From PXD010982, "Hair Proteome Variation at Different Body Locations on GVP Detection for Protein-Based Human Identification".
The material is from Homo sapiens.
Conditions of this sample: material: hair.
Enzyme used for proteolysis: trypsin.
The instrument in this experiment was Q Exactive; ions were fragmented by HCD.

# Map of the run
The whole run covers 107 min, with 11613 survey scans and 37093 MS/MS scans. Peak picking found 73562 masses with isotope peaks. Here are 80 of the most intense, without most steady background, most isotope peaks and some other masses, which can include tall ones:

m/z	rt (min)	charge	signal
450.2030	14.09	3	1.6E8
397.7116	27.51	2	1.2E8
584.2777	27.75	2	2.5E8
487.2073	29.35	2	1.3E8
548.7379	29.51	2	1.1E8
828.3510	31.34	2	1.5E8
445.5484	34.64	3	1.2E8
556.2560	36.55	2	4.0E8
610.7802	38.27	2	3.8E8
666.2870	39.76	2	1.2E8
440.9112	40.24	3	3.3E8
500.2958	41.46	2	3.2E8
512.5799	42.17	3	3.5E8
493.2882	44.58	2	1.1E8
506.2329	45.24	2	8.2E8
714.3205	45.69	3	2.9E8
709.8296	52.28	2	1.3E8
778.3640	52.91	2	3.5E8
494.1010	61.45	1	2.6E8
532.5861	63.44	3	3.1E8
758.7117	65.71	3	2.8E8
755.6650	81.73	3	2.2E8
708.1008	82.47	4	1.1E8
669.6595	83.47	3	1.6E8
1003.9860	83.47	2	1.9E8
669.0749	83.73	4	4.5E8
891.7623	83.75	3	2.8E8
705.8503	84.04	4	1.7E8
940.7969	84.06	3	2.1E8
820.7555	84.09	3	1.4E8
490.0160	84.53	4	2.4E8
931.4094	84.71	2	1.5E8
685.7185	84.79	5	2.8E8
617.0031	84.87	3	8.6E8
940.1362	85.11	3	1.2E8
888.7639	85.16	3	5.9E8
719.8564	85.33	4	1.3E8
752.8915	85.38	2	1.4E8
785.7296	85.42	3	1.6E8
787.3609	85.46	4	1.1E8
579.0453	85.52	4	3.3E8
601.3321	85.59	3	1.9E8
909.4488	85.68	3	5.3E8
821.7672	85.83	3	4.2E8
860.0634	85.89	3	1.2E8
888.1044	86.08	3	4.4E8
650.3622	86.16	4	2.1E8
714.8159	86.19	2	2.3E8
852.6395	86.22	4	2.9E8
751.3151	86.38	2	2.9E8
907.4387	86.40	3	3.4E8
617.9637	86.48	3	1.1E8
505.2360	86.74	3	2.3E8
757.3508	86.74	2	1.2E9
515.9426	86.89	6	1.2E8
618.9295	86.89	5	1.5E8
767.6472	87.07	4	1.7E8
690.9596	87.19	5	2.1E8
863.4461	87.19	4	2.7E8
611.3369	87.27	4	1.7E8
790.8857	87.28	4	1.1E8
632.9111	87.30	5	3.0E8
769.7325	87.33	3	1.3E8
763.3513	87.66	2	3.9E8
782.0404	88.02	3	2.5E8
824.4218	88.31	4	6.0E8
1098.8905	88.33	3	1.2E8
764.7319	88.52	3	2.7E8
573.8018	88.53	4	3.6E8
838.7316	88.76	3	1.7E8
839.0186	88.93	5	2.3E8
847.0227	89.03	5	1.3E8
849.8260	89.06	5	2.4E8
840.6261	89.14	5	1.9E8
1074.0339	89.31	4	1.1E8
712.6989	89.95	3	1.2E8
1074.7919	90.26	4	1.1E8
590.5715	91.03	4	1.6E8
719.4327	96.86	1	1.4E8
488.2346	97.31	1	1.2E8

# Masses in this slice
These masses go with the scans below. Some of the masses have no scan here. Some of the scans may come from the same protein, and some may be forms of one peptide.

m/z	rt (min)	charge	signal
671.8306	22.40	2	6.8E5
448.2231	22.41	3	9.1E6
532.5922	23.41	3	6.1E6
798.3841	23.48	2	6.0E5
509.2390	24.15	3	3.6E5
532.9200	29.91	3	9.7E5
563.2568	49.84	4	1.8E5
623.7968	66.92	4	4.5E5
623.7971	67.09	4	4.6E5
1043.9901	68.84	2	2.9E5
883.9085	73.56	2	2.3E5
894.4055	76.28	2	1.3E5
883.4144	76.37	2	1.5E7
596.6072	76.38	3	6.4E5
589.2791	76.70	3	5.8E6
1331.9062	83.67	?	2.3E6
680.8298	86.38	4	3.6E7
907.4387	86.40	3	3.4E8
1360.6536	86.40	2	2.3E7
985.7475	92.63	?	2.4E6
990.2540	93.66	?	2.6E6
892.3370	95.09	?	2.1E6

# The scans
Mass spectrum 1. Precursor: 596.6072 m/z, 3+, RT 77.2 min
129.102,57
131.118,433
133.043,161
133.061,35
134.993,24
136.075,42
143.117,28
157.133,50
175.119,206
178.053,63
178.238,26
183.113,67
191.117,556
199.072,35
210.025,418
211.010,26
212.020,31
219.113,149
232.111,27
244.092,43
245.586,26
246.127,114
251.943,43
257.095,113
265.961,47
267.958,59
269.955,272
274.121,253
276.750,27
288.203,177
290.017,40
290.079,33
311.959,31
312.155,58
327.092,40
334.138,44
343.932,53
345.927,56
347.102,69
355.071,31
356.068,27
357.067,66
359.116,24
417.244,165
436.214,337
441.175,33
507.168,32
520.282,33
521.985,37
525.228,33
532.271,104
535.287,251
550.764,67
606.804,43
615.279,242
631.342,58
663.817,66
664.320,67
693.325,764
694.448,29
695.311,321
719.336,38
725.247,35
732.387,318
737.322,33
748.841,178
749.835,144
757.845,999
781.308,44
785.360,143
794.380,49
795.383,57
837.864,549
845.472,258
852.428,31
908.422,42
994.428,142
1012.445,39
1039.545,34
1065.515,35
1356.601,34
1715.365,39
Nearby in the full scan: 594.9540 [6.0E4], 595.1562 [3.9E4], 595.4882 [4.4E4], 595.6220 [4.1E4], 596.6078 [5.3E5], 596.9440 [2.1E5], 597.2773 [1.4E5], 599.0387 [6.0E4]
Peak annotations: {"imm(C(cam))": 133.043, "y1": 175.119, "a2": 246.127, "b2": 274.121, "int(C[Carbamidomethyl]E)": 290.079, "int(C[Carbamidomethyl]EG)": 347.102, "y4": 436.214, "y5": 535.287, "y11(2+)": 615.279, "y13(2+)": 693.325, "y6": 695.311, "y14-18(2+)": 748.841, "y14(2+)": 757.845, "b7": 781.308, "y7": 794.380, "y15(2+)": 837.864, "y8": 908.422, "b9": 994.428}
What it could be: {"LC[Carbamidomethyl]EGVEAVNVC[Carbamidomethyl]VSSSR with a sodium ion in place of a proton (+21.982 Da); the site is not settled": "90%"}
Protein: Keratin, type II cuticular Hb3 (KRT83, P78385) (or a close relative)
Another precursor seems to contribute: AFDQDGDGHITVDELR, charge 3, m/z 596.61; its peaks: b2 219.113, y2 288.203, b3 334.138, y3 417.244, y4 532.271, y5 631.342, y6 732.387, y7 845.472, y9 1039.545

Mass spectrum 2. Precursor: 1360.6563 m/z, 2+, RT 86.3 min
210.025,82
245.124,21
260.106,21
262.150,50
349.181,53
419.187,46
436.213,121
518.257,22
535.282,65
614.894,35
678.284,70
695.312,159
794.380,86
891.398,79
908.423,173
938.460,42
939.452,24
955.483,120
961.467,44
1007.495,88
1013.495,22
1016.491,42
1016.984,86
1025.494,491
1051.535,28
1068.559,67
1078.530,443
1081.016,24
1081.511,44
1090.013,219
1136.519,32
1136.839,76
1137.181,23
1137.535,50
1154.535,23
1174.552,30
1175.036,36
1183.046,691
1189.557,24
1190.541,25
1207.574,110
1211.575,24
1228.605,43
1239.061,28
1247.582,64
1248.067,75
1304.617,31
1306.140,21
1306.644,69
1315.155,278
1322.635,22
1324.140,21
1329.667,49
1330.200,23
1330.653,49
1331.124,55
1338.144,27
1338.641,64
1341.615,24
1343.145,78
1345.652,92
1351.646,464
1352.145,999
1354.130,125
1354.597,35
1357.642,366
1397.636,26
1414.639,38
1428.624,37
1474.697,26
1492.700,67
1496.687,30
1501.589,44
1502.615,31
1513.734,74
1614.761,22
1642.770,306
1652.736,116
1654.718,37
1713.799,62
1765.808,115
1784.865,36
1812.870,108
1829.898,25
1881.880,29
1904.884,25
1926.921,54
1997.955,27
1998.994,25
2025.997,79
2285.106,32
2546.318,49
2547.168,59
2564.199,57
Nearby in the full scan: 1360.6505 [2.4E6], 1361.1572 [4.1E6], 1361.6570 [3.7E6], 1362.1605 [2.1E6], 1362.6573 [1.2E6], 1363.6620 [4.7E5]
Against scan 1, this peptide measures about 932.50 Da heavier. Recurring here: scan 1's y4, y5, y6, y7 and y8. Shifted by that mass: that scan's b7 to 1713.799 (b15 here), b9 to 1926.921 (b17 here).
Peak annotations: {"y2-17": 245.124, "int(VC[Carbamidomethyl])": 260.106, "y2": 262.150, "y3": 349.181, "y4-17": 419.187, "y4": 436.213, "y5-17": 518.257, "y5": 535.282, "y6-17": 678.284, "y6": 695.312, "y7": 794.380, "y8-17": 891.398, "y8": 908.423, "b8-17": 938.460, "b8": 955.483, "y17(2+)": 961.467, "y9": 1007.495, "b18(2+)": 1013.495, "y18-18(2+)": 1016.491, "y18-17(2+)": 1016.984, "y18(2+)": 1025.494, "b9-17": 1051.535, "b9": 1068.559, "y10": 1078.530, "y19-18(2+)": 1081.016, "y19-17(2+)": 1081.511, "y19(2+)": 1090.013, "y20(2+)": 1154.535, "y21(2+)": 1183.046, "y11-18": 1189.557, "y11-17": 1190.541, "y11": 1207.574, "b10-17": 1211.575, "b10": 1228.605, "y22-17(2+)": 1239.061, "y22(2+)": 1247.582, "y12": 1306.644, "y13-18": 1345.652, "precursor-18(2+)": 1351.646, "precursor-17(2+)": 1352.145, "b11": 1357.642, "b12-17": 1397.636, "b12": 1414.639, "y14-18": 1474.697, "y14": 1492.700, "b13-17": 1496.687, "b13": 1513.734, "b14": 1642.770, "y15": 1652.736, "b15": 1713.799, "y16": 1765.808, "b16": 1812.870, "y17-17": 1904.884, "b17": 1926.921, "b18": 2025.997, "b20": 2285.106}
What it could be: {"LLEGEEQRLC[Carbamidomethyl]EGVEAVNVC[Carbamidomethyl]VSSSR": "99%"}
Protein: Keratin, type II cuticular Hb3 (KRT83, P78385) (or a close relative)

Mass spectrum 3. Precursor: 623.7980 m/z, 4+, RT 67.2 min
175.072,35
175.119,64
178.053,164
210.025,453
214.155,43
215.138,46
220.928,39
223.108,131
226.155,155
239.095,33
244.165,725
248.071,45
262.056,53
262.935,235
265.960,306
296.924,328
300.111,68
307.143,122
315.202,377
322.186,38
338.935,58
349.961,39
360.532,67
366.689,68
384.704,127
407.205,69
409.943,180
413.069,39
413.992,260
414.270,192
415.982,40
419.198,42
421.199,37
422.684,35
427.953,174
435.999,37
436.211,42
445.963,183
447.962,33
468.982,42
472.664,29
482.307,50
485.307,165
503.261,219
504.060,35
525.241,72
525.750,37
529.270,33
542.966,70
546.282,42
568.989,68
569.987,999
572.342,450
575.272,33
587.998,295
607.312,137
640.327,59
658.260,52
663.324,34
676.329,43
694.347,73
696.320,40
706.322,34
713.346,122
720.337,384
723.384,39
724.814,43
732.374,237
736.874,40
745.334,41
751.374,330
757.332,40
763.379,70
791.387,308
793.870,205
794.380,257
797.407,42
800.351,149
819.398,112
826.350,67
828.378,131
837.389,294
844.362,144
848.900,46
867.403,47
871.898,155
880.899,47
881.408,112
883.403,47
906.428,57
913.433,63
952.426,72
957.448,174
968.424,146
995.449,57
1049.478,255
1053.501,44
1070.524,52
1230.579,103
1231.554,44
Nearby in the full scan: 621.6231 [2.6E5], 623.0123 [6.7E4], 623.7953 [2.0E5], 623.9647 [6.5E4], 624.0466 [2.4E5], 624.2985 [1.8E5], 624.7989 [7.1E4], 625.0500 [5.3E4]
Peak annotations: {"int(SS)": 175.072, "a2": 223.108, "y2-18": 226.155, "y2": 244.165, "int(SC[Carbamidomethyl])": 248.071, "y3": 315.202, "y7(2+)": 366.689, "b3": 407.205, "y4": 414.270, "y5": 485.307, "b4-17": 503.261, "b10-18(2+)": 525.241, "y6": 572.342, "b5": 607.312, "b6": 694.347, "y13(2+)": 713.346, "b13(2+)": 720.337, "y7": 732.374, "b7": 751.374, "y15(2+)": 791.387, "b14(2+)": 793.870, "y8": 819.398, "b15-18(2+)": 828.378, "b15(2+)": 837.389, "b16-18(2+)": 871.898, "b16(2+)": 880.899, "y9": 906.428, "b9": 968.424, "b10-18": 1049.478, "y10": 1053.501}
What it could be: {"SYRISSGC[Carbamidomethyl]GVTRN[Deamidated]FSSC[Carbamidomethyl]SAVAPK": "90%"}
Protein: Keratin, type II cuticular Hb5 (KRT85, P78386) (or a close relative)

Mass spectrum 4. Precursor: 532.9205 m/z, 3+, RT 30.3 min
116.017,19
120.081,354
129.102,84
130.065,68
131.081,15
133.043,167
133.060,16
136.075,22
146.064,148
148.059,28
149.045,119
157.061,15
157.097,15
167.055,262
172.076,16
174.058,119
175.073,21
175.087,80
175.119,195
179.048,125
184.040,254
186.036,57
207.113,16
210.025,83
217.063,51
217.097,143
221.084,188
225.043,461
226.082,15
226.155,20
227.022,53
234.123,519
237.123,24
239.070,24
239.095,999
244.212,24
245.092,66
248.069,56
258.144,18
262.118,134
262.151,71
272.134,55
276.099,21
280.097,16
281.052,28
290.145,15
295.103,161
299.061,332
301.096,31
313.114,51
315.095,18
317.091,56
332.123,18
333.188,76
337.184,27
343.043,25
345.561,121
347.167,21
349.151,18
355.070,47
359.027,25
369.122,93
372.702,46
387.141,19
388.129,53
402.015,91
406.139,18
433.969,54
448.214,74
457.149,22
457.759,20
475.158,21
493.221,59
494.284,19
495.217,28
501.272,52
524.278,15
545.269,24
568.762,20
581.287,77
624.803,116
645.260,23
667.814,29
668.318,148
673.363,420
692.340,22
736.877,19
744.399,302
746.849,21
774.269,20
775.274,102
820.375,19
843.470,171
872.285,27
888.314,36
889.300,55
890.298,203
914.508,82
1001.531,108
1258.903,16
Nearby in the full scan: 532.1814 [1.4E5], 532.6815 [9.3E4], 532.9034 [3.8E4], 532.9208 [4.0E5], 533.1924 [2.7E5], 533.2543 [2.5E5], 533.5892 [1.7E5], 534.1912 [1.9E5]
Peak annotations: {"imm(F)": 120.081, "imm(C(cam))": 133.043, "y1": 175.119, "a2": 234.123, "b2-17": 245.092, "int(SAV)": 258.144, "b2": 262.118, "y2-18": 272.134, "y2": 290.145, "b3-17": 332.123, "y6(2+)": 337.184, "y3": 347.167, "b3": 349.151, "y7(2+)": 372.702, "int(SC[Carbamidomethyl]SA)": 406.139, "y4": 448.214, "y9(2+)": 457.759, "y10(2+)": 501.272, "y11(2+)": 581.287, "y12(2+)": 624.803, "y13(2+)": 668.318, "y6": 673.363, "y7": 744.399, "y8": 843.470, "y9": 914.508, "y10": 1001.531}
What it could be: {"NFSSC[Carbamidomethyl]SAVAPKTGN[Deamidated]R": "98%"}
Protein: Keratin, type II cuticular Hb5 (KRT85, P78386) (or a close relative)

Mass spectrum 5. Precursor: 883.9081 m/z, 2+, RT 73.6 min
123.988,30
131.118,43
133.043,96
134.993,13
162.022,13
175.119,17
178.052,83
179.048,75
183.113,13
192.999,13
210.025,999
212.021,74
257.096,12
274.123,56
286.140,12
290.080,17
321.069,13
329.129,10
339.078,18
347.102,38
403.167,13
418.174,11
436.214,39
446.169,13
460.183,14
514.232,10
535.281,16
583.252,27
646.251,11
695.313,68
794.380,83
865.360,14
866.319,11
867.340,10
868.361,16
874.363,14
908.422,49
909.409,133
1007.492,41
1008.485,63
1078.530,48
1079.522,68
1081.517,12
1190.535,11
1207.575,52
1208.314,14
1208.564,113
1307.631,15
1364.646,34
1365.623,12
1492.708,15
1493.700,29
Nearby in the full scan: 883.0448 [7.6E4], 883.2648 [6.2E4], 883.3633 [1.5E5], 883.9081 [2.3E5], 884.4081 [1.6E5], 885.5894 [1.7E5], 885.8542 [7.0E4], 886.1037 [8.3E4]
Compared with scan 1, this peptide measures about 21.00 Da lighter. Recurring here: that scan's b2, y1, y4, y5, y6 and y7.
Peak annotations: {"imm(C(cam))": 133.043, "y1": 175.119, "b2": 274.123, "int(EGV)": 286.140, "int(C[Carbamidomethyl]EG)": 347.102, "b3": 403.167, "y4": 436.214, "int(C[Carbamidomethyl]EGV)": 446.169, "b4": 460.183, "y5": 535.281, "y6": 695.313, "y7": 794.380, "y8": 909.409, "y9": 1008.485, "y10": 1079.522, "y11-18": 1190.535, "y11": 1208.564, "y12": 1307.631, "y13": 1364.646, "y14": 1493.700}
What it could be: {"LC[Carbamidomethyl]EGVEAVN[Deamidated]VC[Carbamidomethyl]VSSSR": "95%"}
Protein: Keratin, type II cuticular Hb3 (KRT83, P78385) (or a close relative)

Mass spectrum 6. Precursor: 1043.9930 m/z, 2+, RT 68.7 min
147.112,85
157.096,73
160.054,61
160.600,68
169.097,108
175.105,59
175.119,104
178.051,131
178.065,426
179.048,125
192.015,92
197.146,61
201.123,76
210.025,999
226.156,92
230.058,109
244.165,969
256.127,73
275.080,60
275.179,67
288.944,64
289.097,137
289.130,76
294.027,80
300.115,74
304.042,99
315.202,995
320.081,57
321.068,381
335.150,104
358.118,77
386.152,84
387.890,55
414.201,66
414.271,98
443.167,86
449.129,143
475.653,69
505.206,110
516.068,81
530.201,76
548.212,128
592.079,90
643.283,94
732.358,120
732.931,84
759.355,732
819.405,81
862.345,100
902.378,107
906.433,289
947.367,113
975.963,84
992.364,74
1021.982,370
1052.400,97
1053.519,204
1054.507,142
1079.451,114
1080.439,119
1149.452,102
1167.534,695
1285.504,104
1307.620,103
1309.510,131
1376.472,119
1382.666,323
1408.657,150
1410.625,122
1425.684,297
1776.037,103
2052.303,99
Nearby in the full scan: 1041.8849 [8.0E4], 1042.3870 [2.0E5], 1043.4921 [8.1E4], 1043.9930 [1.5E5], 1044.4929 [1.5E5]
Peak annotations: {"y1": 147.112, "b2": 201.123, "y2-18": 226.156, "y2": 244.165, "int(GC[Carbamidomethyl]G)": 275.080, "y3": 315.202, "y4": 414.271, "b5": 505.206, "b7-18": 643.283, "y8": 819.405, "y9": 906.433, "y12-17": 1307.620, "y13-17": 1408.657, "y13": 1425.684}
What it could be: {"ISSGC[Carbamidomethyl]GVTRN[Deamidated]FSSC[Carbamidomethyl]SAVAPK as its M+1 isotope": "90%"}
Protein: Keratin, type II cuticular Hb5 (KRT85, P78386) (or a close relative)

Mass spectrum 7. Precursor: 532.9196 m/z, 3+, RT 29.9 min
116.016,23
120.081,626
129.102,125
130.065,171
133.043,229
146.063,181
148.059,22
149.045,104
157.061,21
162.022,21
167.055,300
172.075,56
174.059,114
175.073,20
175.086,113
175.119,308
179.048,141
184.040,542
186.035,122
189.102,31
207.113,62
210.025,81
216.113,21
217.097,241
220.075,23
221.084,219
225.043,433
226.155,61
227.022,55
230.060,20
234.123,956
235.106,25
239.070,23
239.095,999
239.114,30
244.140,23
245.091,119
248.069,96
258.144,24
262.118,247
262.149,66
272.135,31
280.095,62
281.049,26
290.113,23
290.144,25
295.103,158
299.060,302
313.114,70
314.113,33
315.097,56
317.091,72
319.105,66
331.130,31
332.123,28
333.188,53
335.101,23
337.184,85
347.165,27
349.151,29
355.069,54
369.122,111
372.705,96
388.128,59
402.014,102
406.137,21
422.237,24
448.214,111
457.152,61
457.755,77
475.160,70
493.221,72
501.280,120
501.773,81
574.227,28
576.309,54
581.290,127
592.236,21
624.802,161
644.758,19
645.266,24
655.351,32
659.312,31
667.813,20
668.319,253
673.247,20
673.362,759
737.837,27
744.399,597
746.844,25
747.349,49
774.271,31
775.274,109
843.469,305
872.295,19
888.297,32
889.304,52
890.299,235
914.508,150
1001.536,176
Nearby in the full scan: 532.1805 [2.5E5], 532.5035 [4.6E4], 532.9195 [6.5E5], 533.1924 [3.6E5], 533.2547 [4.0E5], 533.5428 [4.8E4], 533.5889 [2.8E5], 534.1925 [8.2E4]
Same precursor as scan 4 and at about the same time. Recurring here: scan 4's y7(2+), y8, y9, y9(2+), y10, y11(2+), y12(2+) and y13(2+).
Peak annotations: {"imm(F)": 120.081, "imm(C(cam))": 133.043, "y1": 175.119, "int(FS-28)": 207.113, "int(FS-18)": 217.097, "int(SC[Carbamidomethyl]-28)": 220.075, "int(PK)": 226.155, "int(SC[Carbamidomethyl]-18)": 230.060, "a2": 234.123, "int(FS)": 235.106, "b2-17": 245.091, "int(SC[Carbamidomethyl])": 248.069, "int(SAV)": 258.144, "b2": 262.118, "y2-18": 272.135, "y2": 290.144, "int(SSC[Carbamidomethyl]-18)": 317.091, "int(C[Carbamidomethyl]SA)": 319.105, "b3-17": 332.123, "int(SSC[Carbamidomethyl])": 335.101, "y6(2+)": 337.184, "y3": 347.165, "b3": 349.151, "y7(2+)": 372.705, "int(SC[Carbamidomethyl]SA)": 406.137, "y8(2+)": 422.237, "y4": 448.214, "y9(2+)": 457.755, "y5": 576.309, "y11(2+)": 581.290, "y12(2+)": 624.802, "y6-18": 655.351, "y13-18(2+)": 659.312, "y13(2+)": 668.319, "y6": 673.362, "y7": 744.399, "y8": 843.469, "y9": 914.508, "y10": 1001.536}
What it could be: {"NFSSC[Carbamidomethyl]SAVAPKTGN[Deamidated]R": "98%"}
Protein: Keratin, type II cuticular Hb5 (KRT85, P78386) (or a close relative)

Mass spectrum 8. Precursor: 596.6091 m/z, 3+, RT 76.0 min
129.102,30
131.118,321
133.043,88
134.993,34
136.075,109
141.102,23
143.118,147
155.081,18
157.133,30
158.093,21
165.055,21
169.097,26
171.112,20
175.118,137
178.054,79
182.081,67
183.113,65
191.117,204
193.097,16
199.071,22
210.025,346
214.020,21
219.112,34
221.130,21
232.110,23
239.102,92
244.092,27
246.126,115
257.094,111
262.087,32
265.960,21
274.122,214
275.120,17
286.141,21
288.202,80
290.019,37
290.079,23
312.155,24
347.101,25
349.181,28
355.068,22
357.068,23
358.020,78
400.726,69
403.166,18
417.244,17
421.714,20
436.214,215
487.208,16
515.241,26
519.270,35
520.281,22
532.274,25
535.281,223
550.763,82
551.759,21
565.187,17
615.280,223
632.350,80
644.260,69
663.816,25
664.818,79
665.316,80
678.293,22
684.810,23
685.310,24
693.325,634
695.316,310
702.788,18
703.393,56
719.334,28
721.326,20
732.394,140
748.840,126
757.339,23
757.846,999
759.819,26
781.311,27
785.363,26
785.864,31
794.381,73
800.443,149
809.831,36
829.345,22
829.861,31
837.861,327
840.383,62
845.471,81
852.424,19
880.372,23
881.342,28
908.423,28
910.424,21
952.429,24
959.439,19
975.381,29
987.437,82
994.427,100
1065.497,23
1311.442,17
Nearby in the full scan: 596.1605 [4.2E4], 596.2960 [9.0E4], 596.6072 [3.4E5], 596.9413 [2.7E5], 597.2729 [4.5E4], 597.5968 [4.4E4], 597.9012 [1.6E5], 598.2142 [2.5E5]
Same precursor as scan 1. Shared peaks include that scan's y5, y6, y7, y8, y11(2+), y13(2+), y14(2+) and y15(2+).
Peak annotations: {"imm(C(cam))": 133.043, "int(AV-28)": 143.118, "y1-17": 158.093, "int(AV)": 171.112, "y1": 175.118, "a2": 246.126, "int(C[Carbamidomethyl]E-28)": 262.087, "b2": 274.122, "int(EGV)": 286.141, "int(C[Carbamidomethyl]E)": 290.079, "int(C[Carbamidomethyl]EG)": 347.101, "y3": 349.181, "b3": 403.166, "y4": 436.214, "y5": 535.281, "y11(2+)": 615.280, "y12(2+)": 664.818, "y12(2+) 13C": 665.316, "y6-17": 678.293, "y13-17(2+)": 684.810, "y13-17(2+) 13C": 685.310, "y13(2+)": 693.325, "y6": 695.316, "y14-18(2+)": 748.840, "y14(2+)": 757.846, "b7": 781.311, "y7": 794.381, "y15-17(2+)": 829.345, "y15(2+)": 837.861, "b8": 880.372, "y8": 908.423, "b9": 994.427}
What it could be: {"LC[Carbamidomethyl]EGVEAVNVC[Carbamidomethyl]VSSSR and a sodium ion in place of a proton (+21.982 Da), position not fixed by the fragments": "90%"}
Protein: Keratin, type II cuticular Hb3 (KRT83, P78385) (or a close relative)

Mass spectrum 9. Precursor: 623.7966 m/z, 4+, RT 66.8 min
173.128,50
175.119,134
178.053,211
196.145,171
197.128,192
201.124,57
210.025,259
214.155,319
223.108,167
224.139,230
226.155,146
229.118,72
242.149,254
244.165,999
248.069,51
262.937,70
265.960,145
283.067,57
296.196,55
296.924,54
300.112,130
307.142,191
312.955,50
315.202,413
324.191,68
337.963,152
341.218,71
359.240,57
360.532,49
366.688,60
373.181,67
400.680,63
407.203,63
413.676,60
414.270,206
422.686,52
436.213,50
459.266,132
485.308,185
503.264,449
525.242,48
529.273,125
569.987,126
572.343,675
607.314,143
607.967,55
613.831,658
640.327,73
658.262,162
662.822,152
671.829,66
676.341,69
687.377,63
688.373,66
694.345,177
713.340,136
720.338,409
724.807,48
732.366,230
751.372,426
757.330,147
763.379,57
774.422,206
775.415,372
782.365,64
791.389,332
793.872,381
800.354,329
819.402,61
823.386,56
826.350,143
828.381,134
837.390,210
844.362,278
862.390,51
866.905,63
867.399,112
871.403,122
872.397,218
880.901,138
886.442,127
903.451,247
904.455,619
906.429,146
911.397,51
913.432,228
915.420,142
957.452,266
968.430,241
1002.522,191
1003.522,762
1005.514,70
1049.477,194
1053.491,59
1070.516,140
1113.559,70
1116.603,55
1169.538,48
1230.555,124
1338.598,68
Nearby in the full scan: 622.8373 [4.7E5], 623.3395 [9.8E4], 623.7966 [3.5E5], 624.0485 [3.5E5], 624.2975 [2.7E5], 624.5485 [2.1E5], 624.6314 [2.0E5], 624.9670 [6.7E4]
Same precursor as scan 3 and at about the same time. Recurring here: that scan's y6, y7, y7(2+), y8, y9, y10, y13(2+) and y15(2+).
Peak annotations: {"int(IS-28)": 173.128, "int(IS)": 201.124, "a2": 223.108, "y2-18": 226.155, "int(AVA)": 242.149, "y2": 244.165, "int(SC[Carbamidomethyl])": 248.069, "y3": 315.202, "y7(2+)": 366.688, "int(TRN[Deamidated])": 373.181, "b3": 407.203, "y4": 414.270, "y5": 485.308, "b4-17": 503.264, "b10-18(2+)": 525.242, "y6": 572.343, "b5": 607.314, "b12(2+)": 662.822, "b6-18": 676.341, "b6": 694.345, "y13(2+)": 713.340, "b13(2+)": 720.338, "y7": 732.366, "b7": 751.372, "y15(2+)": 791.389, "b14(2+)": 793.872, "y8": 819.402, "b15-18(2+)": 828.381, "b15(2+)": 837.390, "y16-18(2+)": 862.390, "y16(2+)": 871.403, "b16-17(2+)": 872.397, "b16(2+)": 880.901, "y9": 906.429, "b8": 911.397, "b9": 968.430, "b10-18": 1049.477, "y10": 1053.491}
What it could be: {"SYRISSGC[Carbamidomethyl]GVTRN[Deamidated]FSSC[Carbamidomethyl]SAVAPK": "98%"}
Protein: Keratin, type II cuticular Hb5 (KRT85, P78386) (or a close relative)

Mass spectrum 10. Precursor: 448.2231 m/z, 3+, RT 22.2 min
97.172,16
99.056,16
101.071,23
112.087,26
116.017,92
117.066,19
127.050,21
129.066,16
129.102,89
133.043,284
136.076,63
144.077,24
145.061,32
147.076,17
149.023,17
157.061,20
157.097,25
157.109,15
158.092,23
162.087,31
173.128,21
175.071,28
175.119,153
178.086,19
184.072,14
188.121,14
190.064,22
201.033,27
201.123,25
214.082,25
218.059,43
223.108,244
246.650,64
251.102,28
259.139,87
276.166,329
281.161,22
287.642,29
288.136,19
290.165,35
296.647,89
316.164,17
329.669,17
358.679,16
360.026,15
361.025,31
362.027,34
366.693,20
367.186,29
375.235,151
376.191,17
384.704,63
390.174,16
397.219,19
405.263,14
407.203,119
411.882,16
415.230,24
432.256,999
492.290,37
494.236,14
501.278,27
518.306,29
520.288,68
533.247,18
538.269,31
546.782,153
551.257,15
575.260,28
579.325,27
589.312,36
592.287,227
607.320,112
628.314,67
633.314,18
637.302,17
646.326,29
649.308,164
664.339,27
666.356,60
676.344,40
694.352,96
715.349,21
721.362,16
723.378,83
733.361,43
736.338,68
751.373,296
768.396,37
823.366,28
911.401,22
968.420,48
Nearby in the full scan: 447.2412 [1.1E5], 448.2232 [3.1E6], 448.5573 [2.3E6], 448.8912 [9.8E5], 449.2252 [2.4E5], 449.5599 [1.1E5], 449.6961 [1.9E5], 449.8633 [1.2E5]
Against scan 9, the neutral mass is about 1149.51 Da lighter. Shared peaks include scan 9's b3, b5, b6, b7, b8 and b9. Shifted by that mass, divided by the ion's charge: that scan's y16(2+) to 296.647 (y5(2+) here).
Peak annotations: {"imm(R-17)": 112.087, "int(SG-28)": 117.066, "int(SG-18)": 127.050, "int(GV-28)": 129.102, "imm(C(cam))": 133.043, "imm(Y)": 136.076, "int(SG)": 145.061, "int(SS-28)": 147.076, "int(SS-18)": 157.061, "int(GV)": 157.097, "y1-18": 157.109, "y1-17": 158.092, "int(IS-28)": 173.128, "int(SS)": 175.071, "y1": 175.119, "y3(2+)": 188.121, "int(GC[Carbamidomethyl]-28)": 190.064, "int(IS)": 201.123, "int(GC[Carbamidomethyl])": 218.059, "a2": 223.108, "b2": 251.102, "y2-17": 259.139, "y2": 276.166, "y5-18(2+)": 287.642, "y5-17(2+)": 288.136, "y5(2+)": 296.647, "b7-18(2+)": 367.186, "y3": 375.235, "b7(2+)": 376.191, "b3-17": 390.174, "b3": 407.203, "y4-17": 415.230, "y4": 432.256, "a4": 492.290, "b4": 520.288, "y10-17(2+)": 538.269, "y10(2+)": 546.782, "y5-17": 575.260, "a5": 579.325, "b5-18": 589.312, "y5": 592.287, "b5": 607.320, "y11(2+)": 628.314, "y6": 649.308, "a6": 666.356, "b6-18": 676.344, "b6": 694.352, "a7": 723.378, "b7-18": 733.361, "y7": 736.338, "b7": 751.373, "y8": 823.366, "b8": 911.401, "b9": 968.420}
What it could be: {"SYRISSGC[Carbamidomethyl]GVTR": "99%"}
Protein: Keratin, type II cuticular Hb5 (KRT85, P78386) (or a close relative)

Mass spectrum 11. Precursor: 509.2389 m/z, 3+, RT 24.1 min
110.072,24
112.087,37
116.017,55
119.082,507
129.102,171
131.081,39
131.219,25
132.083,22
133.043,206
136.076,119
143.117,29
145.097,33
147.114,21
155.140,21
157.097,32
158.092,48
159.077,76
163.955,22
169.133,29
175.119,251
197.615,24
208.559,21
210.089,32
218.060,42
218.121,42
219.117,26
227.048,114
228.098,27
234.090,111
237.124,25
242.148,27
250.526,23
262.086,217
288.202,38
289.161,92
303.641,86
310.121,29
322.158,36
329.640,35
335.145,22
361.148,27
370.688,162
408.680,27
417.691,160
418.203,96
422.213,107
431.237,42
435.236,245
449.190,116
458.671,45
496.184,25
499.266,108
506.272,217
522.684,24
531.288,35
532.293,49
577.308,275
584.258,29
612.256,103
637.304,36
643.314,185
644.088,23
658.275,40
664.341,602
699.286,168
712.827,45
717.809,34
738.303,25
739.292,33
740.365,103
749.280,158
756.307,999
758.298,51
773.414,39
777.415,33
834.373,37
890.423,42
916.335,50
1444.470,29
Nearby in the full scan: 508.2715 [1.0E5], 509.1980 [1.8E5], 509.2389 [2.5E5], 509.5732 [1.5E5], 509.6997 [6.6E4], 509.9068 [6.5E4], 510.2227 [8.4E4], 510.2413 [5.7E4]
Peak annotations: {"imm(R-17)": 112.087, "a2": 131.081, "imm(C(cam))": 133.043, "imm(Y)": 136.076, "y1-17": 158.092, "b2": 159.077, "y1": 175.119, "y3(2+)": 218.121, "y5(2+)": 289.161, "y3-17": 418.203, "y3": 435.236, "y4": 506.272, "y5": 577.308, "y6": 664.341, "y12(2+)": 712.827, "b6": 749.280, "y7": 777.415}
What it could be: {"TGNRC[Carbamidomethyl]C[Carbamidomethyl]ISAAPYR": "99%"}
Protein: Keratin, type II cuticular Hb5 (KRT85, P78386) (or a close relative)
Another precursor seems to contribute: TC[Carbamidomethyl]GSYC[Carbamidomethyl]GGR, charge 2, m/z 509.20; its peaks: b2 262.086, y4 449.190, y5 612.256, y6 699.286, y7 756.307, y8 916.335

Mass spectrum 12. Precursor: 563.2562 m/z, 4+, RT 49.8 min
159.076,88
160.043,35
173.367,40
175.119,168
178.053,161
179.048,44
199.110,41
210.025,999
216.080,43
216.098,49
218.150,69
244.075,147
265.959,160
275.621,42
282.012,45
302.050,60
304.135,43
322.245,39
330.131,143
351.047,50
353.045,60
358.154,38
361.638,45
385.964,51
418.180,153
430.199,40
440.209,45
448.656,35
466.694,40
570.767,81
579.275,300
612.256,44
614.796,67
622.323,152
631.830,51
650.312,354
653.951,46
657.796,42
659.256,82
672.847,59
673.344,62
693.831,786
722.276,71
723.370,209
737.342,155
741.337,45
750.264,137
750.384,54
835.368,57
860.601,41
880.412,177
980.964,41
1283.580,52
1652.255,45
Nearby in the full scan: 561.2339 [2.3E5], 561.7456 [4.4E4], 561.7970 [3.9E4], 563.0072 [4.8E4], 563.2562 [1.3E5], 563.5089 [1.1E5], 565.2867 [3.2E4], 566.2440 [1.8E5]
Peak annotations: {"b2": 159.076, "y1": 175.119, "b4": 430.199, "y7-18(2+)": 440.209, "b8-18(2+)": 466.694, "y9-17(2+)": 570.767, "y9(2+)": 579.275, "y10(2+)": 614.796, "y11(2+)": 650.312, "y12(2+)": 693.831, "y6": 741.337, "b6": 750.264, "y13(2+)": 750.384, "y7-17": 880.412}
What it could be: {"TGN[Deamidated]RC[Carbamidomethyl]C[Carbamidomethyl]ISAAPYRGVSC[Carbamidomethyl]YR as its M+1 isotope": "90%"}
Protein: Keratin, type II cuticular Hb5 (KRT85, P78386) (or a close relative)

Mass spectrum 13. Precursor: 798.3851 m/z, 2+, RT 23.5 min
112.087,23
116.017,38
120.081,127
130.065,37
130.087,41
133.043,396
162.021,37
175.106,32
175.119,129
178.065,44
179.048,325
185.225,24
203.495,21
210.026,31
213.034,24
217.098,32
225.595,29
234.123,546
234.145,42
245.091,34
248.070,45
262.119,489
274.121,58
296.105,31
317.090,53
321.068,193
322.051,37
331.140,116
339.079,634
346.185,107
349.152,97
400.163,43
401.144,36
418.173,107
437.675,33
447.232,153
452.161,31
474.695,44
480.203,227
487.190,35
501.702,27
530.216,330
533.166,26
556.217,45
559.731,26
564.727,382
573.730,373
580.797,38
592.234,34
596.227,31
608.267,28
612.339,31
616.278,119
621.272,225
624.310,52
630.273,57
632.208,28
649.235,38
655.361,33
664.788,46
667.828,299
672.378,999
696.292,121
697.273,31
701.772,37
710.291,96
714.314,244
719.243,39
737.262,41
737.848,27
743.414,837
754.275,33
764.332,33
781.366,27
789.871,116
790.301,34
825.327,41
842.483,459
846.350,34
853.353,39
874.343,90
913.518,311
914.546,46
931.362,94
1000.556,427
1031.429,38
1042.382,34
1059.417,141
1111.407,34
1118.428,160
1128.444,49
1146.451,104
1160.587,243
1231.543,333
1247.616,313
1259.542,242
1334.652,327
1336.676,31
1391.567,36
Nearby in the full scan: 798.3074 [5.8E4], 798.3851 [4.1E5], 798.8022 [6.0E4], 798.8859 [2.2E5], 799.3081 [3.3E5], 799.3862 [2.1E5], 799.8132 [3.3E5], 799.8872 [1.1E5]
Compared with scan 7, this peptide measures about 0.98 Da lighter. The peaks in common include scan 7's b2, b3 and y1. Moved by the same mass: scan 7's y3 to 346.185, y4 to 447.232, y6 to 672.378, y7 to 743.414, y8 to 842.483.
Peak annotations: {"imm(R-17)": 112.087, "imm(F)": 120.081, "imm(C(cam))": 133.043, "y1": 175.119, "a2": 234.123, "b2-17": 245.091, "int(SC[Carbamidomethyl])": 248.070, "b2": 262.119, "b3-18": 331.140, "y3": 346.185, "b3": 349.152, "b4-18": 418.173, "y4": 447.232, "y11(2+)": 580.797, "y12(2+)": 624.310, "y6-17": 655.361, "y13(2+)": 667.828, "y6": 672.378, "b7-17": 737.262, "y7": 743.414, "b7": 754.275, "precursor-17(2+)": 789.871, "y8": 842.483, "b8": 853.353, "y9": 913.518, "y10": 1000.556, "y11": 1160.587, "y12": 1247.616, "y13": 1334.652}
What it could be: {"NFSSC[Carbamidomethyl]SAVAPKTGNR": "99%"}
Protein: Keratin, type II cuticular Hb5 (KRT85, P78386) (or a close relative)
Another precursor seems to contribute: C[Carbamidomethyl]YRPHC[Carbamidomethyl]GQSLC[Carbamidomethyl]C[Carbamidomethyl], charge 2, m/z 799.31; its peaks: y1 179.048, y2 339.079, y3 452.161, b3 480.203, b5 714.314, b6 874.343, b7 931.362, b9 1146.451, b10 1259.542

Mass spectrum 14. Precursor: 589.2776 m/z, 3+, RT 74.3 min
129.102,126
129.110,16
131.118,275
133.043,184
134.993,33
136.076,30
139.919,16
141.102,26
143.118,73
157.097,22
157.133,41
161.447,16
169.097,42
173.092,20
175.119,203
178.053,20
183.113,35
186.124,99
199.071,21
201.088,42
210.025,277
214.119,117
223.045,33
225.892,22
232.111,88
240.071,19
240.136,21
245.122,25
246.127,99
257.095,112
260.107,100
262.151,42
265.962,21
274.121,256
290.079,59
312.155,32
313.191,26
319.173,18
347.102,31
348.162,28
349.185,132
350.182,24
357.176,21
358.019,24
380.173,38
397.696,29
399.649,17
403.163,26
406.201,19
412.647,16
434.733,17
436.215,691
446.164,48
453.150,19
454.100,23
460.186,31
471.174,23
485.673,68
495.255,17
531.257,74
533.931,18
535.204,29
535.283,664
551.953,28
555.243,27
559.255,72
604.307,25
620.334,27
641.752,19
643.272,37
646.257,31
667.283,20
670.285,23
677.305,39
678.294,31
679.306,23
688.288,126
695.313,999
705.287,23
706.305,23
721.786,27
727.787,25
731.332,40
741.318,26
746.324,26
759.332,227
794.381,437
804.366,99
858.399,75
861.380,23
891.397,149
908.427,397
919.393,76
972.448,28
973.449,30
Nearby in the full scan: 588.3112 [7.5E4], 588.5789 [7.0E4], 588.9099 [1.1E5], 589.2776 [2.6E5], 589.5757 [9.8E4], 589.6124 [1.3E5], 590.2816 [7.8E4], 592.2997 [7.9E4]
Against scan 5, the neutral mass is about 0.99 Da lighter. Recurring here: scan 5's b2, b3, b4, y1, y4, y5, y6 and y7. Moved by the same mass: that scan's y8 to 908.427.
Peak annotations: {"int(GV-28)": 129.102, "imm(C(cam))": 133.043, "int(GV)": 157.097, "int(EA-28)": 173.092, "y1": 175.119, "int(VN-28)": 186.124, "int(EA)": 201.088, "int(VN)": 214.119, "int(VC[Carbamidomethyl]-28)": 232.111, "y2-17": 245.122, "a2": 246.127, "int(VC[Carbamidomethyl])": 260.107, "y2": 262.151, "b2": 274.121, "int(C[Carbamidomethyl]E)": 290.079, "int(C[Carbamidomethyl]EG)": 347.102, "y6(2+)": 348.162, "y3": 349.185, "int(GVEA)": 357.176, "y7(2+)": 397.696, "b3": 403.163, "y4": 436.215, "b4": 460.186, "y10-17(2+)": 531.257, "y5": 535.283, "b5": 559.255, "b6-18": 670.285, "y6-18": 677.305, "y6-17": 678.294, "b6": 688.288, "y6": 695.313, "b7-18": 741.318, "b7": 759.332, "y7": 794.381, "b8": 858.399, "y8-17": 891.397, "y8": 908.427, "b9": 972.448, "b9 13C": 973.449}
What it could be: {"LC[Carbamidomethyl]EGVEAVNVC[Carbamidomethyl]VSSSR": "99%"}
Protein: Keratin, type II cuticular Hb3 (KRT83, P78385) (or a close relative)

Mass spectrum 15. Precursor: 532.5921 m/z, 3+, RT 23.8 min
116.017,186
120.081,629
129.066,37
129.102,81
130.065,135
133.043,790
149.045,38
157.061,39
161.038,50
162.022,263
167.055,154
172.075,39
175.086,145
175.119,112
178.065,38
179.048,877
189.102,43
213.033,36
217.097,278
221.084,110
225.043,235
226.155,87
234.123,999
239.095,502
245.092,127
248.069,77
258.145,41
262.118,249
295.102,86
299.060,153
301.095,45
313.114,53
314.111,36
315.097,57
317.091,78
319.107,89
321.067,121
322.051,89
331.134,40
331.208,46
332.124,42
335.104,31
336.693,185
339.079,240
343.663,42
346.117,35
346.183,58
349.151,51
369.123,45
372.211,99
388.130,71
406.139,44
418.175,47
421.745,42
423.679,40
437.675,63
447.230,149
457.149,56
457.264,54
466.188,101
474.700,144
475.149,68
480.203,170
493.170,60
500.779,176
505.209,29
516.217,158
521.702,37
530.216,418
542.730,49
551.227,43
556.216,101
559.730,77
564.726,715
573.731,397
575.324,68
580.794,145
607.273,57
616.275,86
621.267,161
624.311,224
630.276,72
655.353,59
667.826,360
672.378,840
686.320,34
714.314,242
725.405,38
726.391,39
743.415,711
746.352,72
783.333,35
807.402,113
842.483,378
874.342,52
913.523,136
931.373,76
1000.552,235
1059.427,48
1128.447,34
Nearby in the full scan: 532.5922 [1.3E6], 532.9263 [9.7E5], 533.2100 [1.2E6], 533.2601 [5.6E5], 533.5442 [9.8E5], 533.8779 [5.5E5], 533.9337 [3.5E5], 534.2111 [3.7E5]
The same neutral mass as scan 13, at another charge and at about the same time. Shared peaks include scan 13's y6, y7, y8, y9, y10, y11(2+), y12(2+) and y13(2+).
Peak annotations: {"imm(F)": 120.081, "imm(C(cam))": 133.043, "y1": 175.119, "a2": 234.123, "b2-17": 245.092, "int(SAV)": 258.145, "b2": 262.118, "int(C[Carbamidomethyl]SA-18)": 301.095, "int(SSC[Carbamidomethyl]-18)": 317.091, "int(C[Carbamidomethyl]SA)": 319.107, "b3-17": 332.124, "int(SSC[Carbamidomethyl])": 335.104, "y6(2+)": 336.693, "y3": 346.183, "b3": 349.151, "y7(2+)": 372.211, "int(SC[Carbamidomethyl]SA)": 406.139, "b4-18": 418.175, "y8(2+)": 421.745, "y4": 447.230, "y9(2+)": 457.264, "y10(2+)": 500.779, "y5": 575.324, "y11(2+)": 580.794, "y12(2+)": 624.311, "y6-17": 655.353, "y13(2+)": 667.826, "y6": 672.378, "y7-18": 725.405, "y7-17": 726.391, "y7": 743.415, "y8": 842.483, "y9": 913.523, "y10": 1000.552}
What it could be: {"NFSSC[Carbamidomethyl]SAVAPKTGNR": "99%"}
Protein: Keratin, type II cuticular Hb5 (KRT85, P78386) (or a close relative)
Another precursor seems to contribute: C[Carbamidomethyl]YRPHC[Carbamidomethyl]GQSLC[Carbamidomethyl]C[Carbamidomethyl], charge 3, m/z 533.21; its peaks: y1 179.048, y2 339.079, b3 480.203, b5 714.314, b6 874.342, b8 1059.427

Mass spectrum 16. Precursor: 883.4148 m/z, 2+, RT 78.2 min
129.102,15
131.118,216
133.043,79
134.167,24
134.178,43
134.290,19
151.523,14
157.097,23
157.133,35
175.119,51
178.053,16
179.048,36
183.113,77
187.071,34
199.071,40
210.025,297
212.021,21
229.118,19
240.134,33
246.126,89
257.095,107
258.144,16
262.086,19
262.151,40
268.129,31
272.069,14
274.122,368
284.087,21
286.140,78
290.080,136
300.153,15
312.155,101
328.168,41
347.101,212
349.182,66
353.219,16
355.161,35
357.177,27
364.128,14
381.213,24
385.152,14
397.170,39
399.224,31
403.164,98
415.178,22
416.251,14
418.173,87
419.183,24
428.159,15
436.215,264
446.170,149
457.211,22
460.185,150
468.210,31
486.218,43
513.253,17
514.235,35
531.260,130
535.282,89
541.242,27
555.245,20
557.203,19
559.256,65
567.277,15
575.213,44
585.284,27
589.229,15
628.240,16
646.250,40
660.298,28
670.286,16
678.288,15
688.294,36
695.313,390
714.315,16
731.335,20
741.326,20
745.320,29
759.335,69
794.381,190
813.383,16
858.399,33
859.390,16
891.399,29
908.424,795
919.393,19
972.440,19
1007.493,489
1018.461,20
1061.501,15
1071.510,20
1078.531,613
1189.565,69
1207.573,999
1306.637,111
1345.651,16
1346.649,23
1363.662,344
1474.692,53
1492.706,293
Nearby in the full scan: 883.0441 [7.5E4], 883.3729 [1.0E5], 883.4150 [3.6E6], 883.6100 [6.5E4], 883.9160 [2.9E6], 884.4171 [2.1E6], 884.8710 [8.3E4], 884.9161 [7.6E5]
Same neutral mass as scan 14, at another charge, but 4 min later. The peaks in common include that scan's y1, y2, y3, y4, y5, y6, y7 and y8.
Peak annotations: {"int(GV-28)": 129.102, "imm(C(cam))": 133.043, "int(GV)": 157.097, "y1": 175.119, "int(EG)": 187.071, "int(VE)": 229.118, "a2": 246.126, "int(C[Carbamidomethyl]E-28)": 262.086, "y2": 262.151, "int(EGV-18)": 268.129, "int(C[Carbamidomethyl]E-18)": 272.069, "b2": 274.122, "int(EGV)": 286.140, "int(C[Carbamidomethyl]E)": 290.080, "int(VEA)": 300.153, "int(C[Carbamidomethyl]EG)": 347.101, "y3": 349.182, "int(GVEA)": 357.177, "b3-18": 385.152, "int(VEAV)": 399.224, "b3": 403.164, "int(EGVE)": 415.178, "y4": 436.215, "int(C[Carbamidomethyl]EGV)": 446.170, "b4": 460.185, "y10-17(2+)": 531.260, "y5": 535.282, "b5-18": 541.242, "b5": 559.256, "a6": 660.298, "b6-18": 670.286, "y6-17": 678.288, "b6": 688.294, "y6": 695.313, "a7": 731.335, "b7-18": 741.326, "b7": 759.335, "y7": 794.381, "b8": 858.399, "y8-17": 891.399, "y8": 908.424, "b9": 972.440, "y9": 1007.493, "y10-17": 1061.501, "b10": 1071.510, "y10": 1078.531, "y11-18": 1189.565, "y11": 1207.573, "y12": 1306.637, "y13-18": 1345.651, "y13-18 13C": 1346.649, "y13": 1363.662, "y14-18": 1474.692, "y14": 1492.706}
What it could be: {"LC[Carbamidomethyl]EGVEAVNVC[Carbamidomethyl]VSSSR": "99%"}
Protein: Keratin, type II cuticular Hb3 (KRT83, P78385) (or a close relative)

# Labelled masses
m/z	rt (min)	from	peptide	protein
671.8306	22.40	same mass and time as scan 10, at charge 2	SYRISSGC[Carbamidomethyl]GVTR	KRT85 (or a close relative)
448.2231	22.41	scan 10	SYRISSGC[Carbamidomethyl]GVTR	KRT85 (or a close relative)
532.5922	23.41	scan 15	NFSSC[Carbamidomethyl]SAVAPKTGNR	KRT85 (or a close relative)
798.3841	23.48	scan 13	NFSSC[Carbamidomethyl]SAVAPKTGNR	KRT85 (or a close relative)
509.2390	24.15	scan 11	TGNRC[Carbamidomethyl]C[Carbamidomethyl]ISAAPYR	KRT85 (or a close relative)
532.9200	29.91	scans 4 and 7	NFSSC[Carbamidomethyl]SAVAPKTGN[Deamidated]R	KRT85 (or a close relative)
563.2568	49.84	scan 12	TGN[Deamidated]RC[Carbamidomethyl]C[Carbamidomethyl]ISAAPYRGVSC[Carbamidomethyl]YR as its M+1 isotope	KRT85 (or a close relative)
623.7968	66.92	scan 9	SYRISSGC[Carbamidomethyl]GVTRN[Deamidated]FSSC[Carbamidomethyl]SAVAPK	KRT85 (or a close relative)
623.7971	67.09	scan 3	SYRISSGC[Carbamidomethyl]GVTRN[Deamidated]FSSC[Carbamidomethyl]SAVAPK	KRT85 (or a close relative)
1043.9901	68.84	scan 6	ISSGC[Carbamidomethyl]GVTRN[Deamidated]FSSC[Carbamidomethyl]SAVAPK as its M+1 isotope	KRT85 (or a close relative)
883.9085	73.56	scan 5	LC[Carbamidomethyl]EGVEAVN[Deamidated]VC[Carbamidomethyl]VSSSR	KRT83 (or a close relative)
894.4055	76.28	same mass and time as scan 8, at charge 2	LC[Carbamidomethyl]EGVEAVNVC[Carbamidomethyl]VSSSR, carrying a sodium ion in place of a proton (+21.982 Da) at an undetermined site	KRT83 (or a close relative)
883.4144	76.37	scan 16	LC[Carbamidomethyl]EGVEAVNVC[Carbamidomethyl]VSSSR	KRT83 (or a close relative)
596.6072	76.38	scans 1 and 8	LC[Carbamidomethyl]EGVEAVNVC[Carbamidomethyl]VSSSR, carrying a sodium ion in place of a proton (+21.982 Da) at an undetermined site	KRT83 (or a close relative)
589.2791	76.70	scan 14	LC[Carbamidomethyl]EGVEAVNVC[Carbamidomethyl]VSSSR	KRT83 (or a close relative)
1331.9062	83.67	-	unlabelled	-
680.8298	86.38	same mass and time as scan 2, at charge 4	LLEGEEQRLC[Carbamidomethyl]EGVEAVNVC[Carbamidomethyl]VSSSR	KRT83 (or a close relative)
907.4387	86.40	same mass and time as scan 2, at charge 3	LLEGEEQRLC[Carbamidomethyl]EGVEAVNVC[Carbamidomethyl]VSSSR	KRT83 (or a close relative)
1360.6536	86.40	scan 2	LLEGEEQRLC[Carbamidomethyl]EGVEAVNVC[Carbamidomethyl]VSSSR	KRT83 (or a close relative)
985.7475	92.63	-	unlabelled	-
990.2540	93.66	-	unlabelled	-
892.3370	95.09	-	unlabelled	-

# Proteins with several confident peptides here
- Scans 1, 2, 5, 8, 14 and 16: 2 peptides of Keratin, type II cuticular Hb3 (KRT83, P78385). These scans cover residues 414-437 of its 493 residues.
- Scans 3, 4, 6, 7, 9, 10, 11, 12, 13 and 15: 6 peptides of Keratin, type II cuticular Hb5 (KRT85, P78386). These scans cover residues 5-46 of its 507 residues.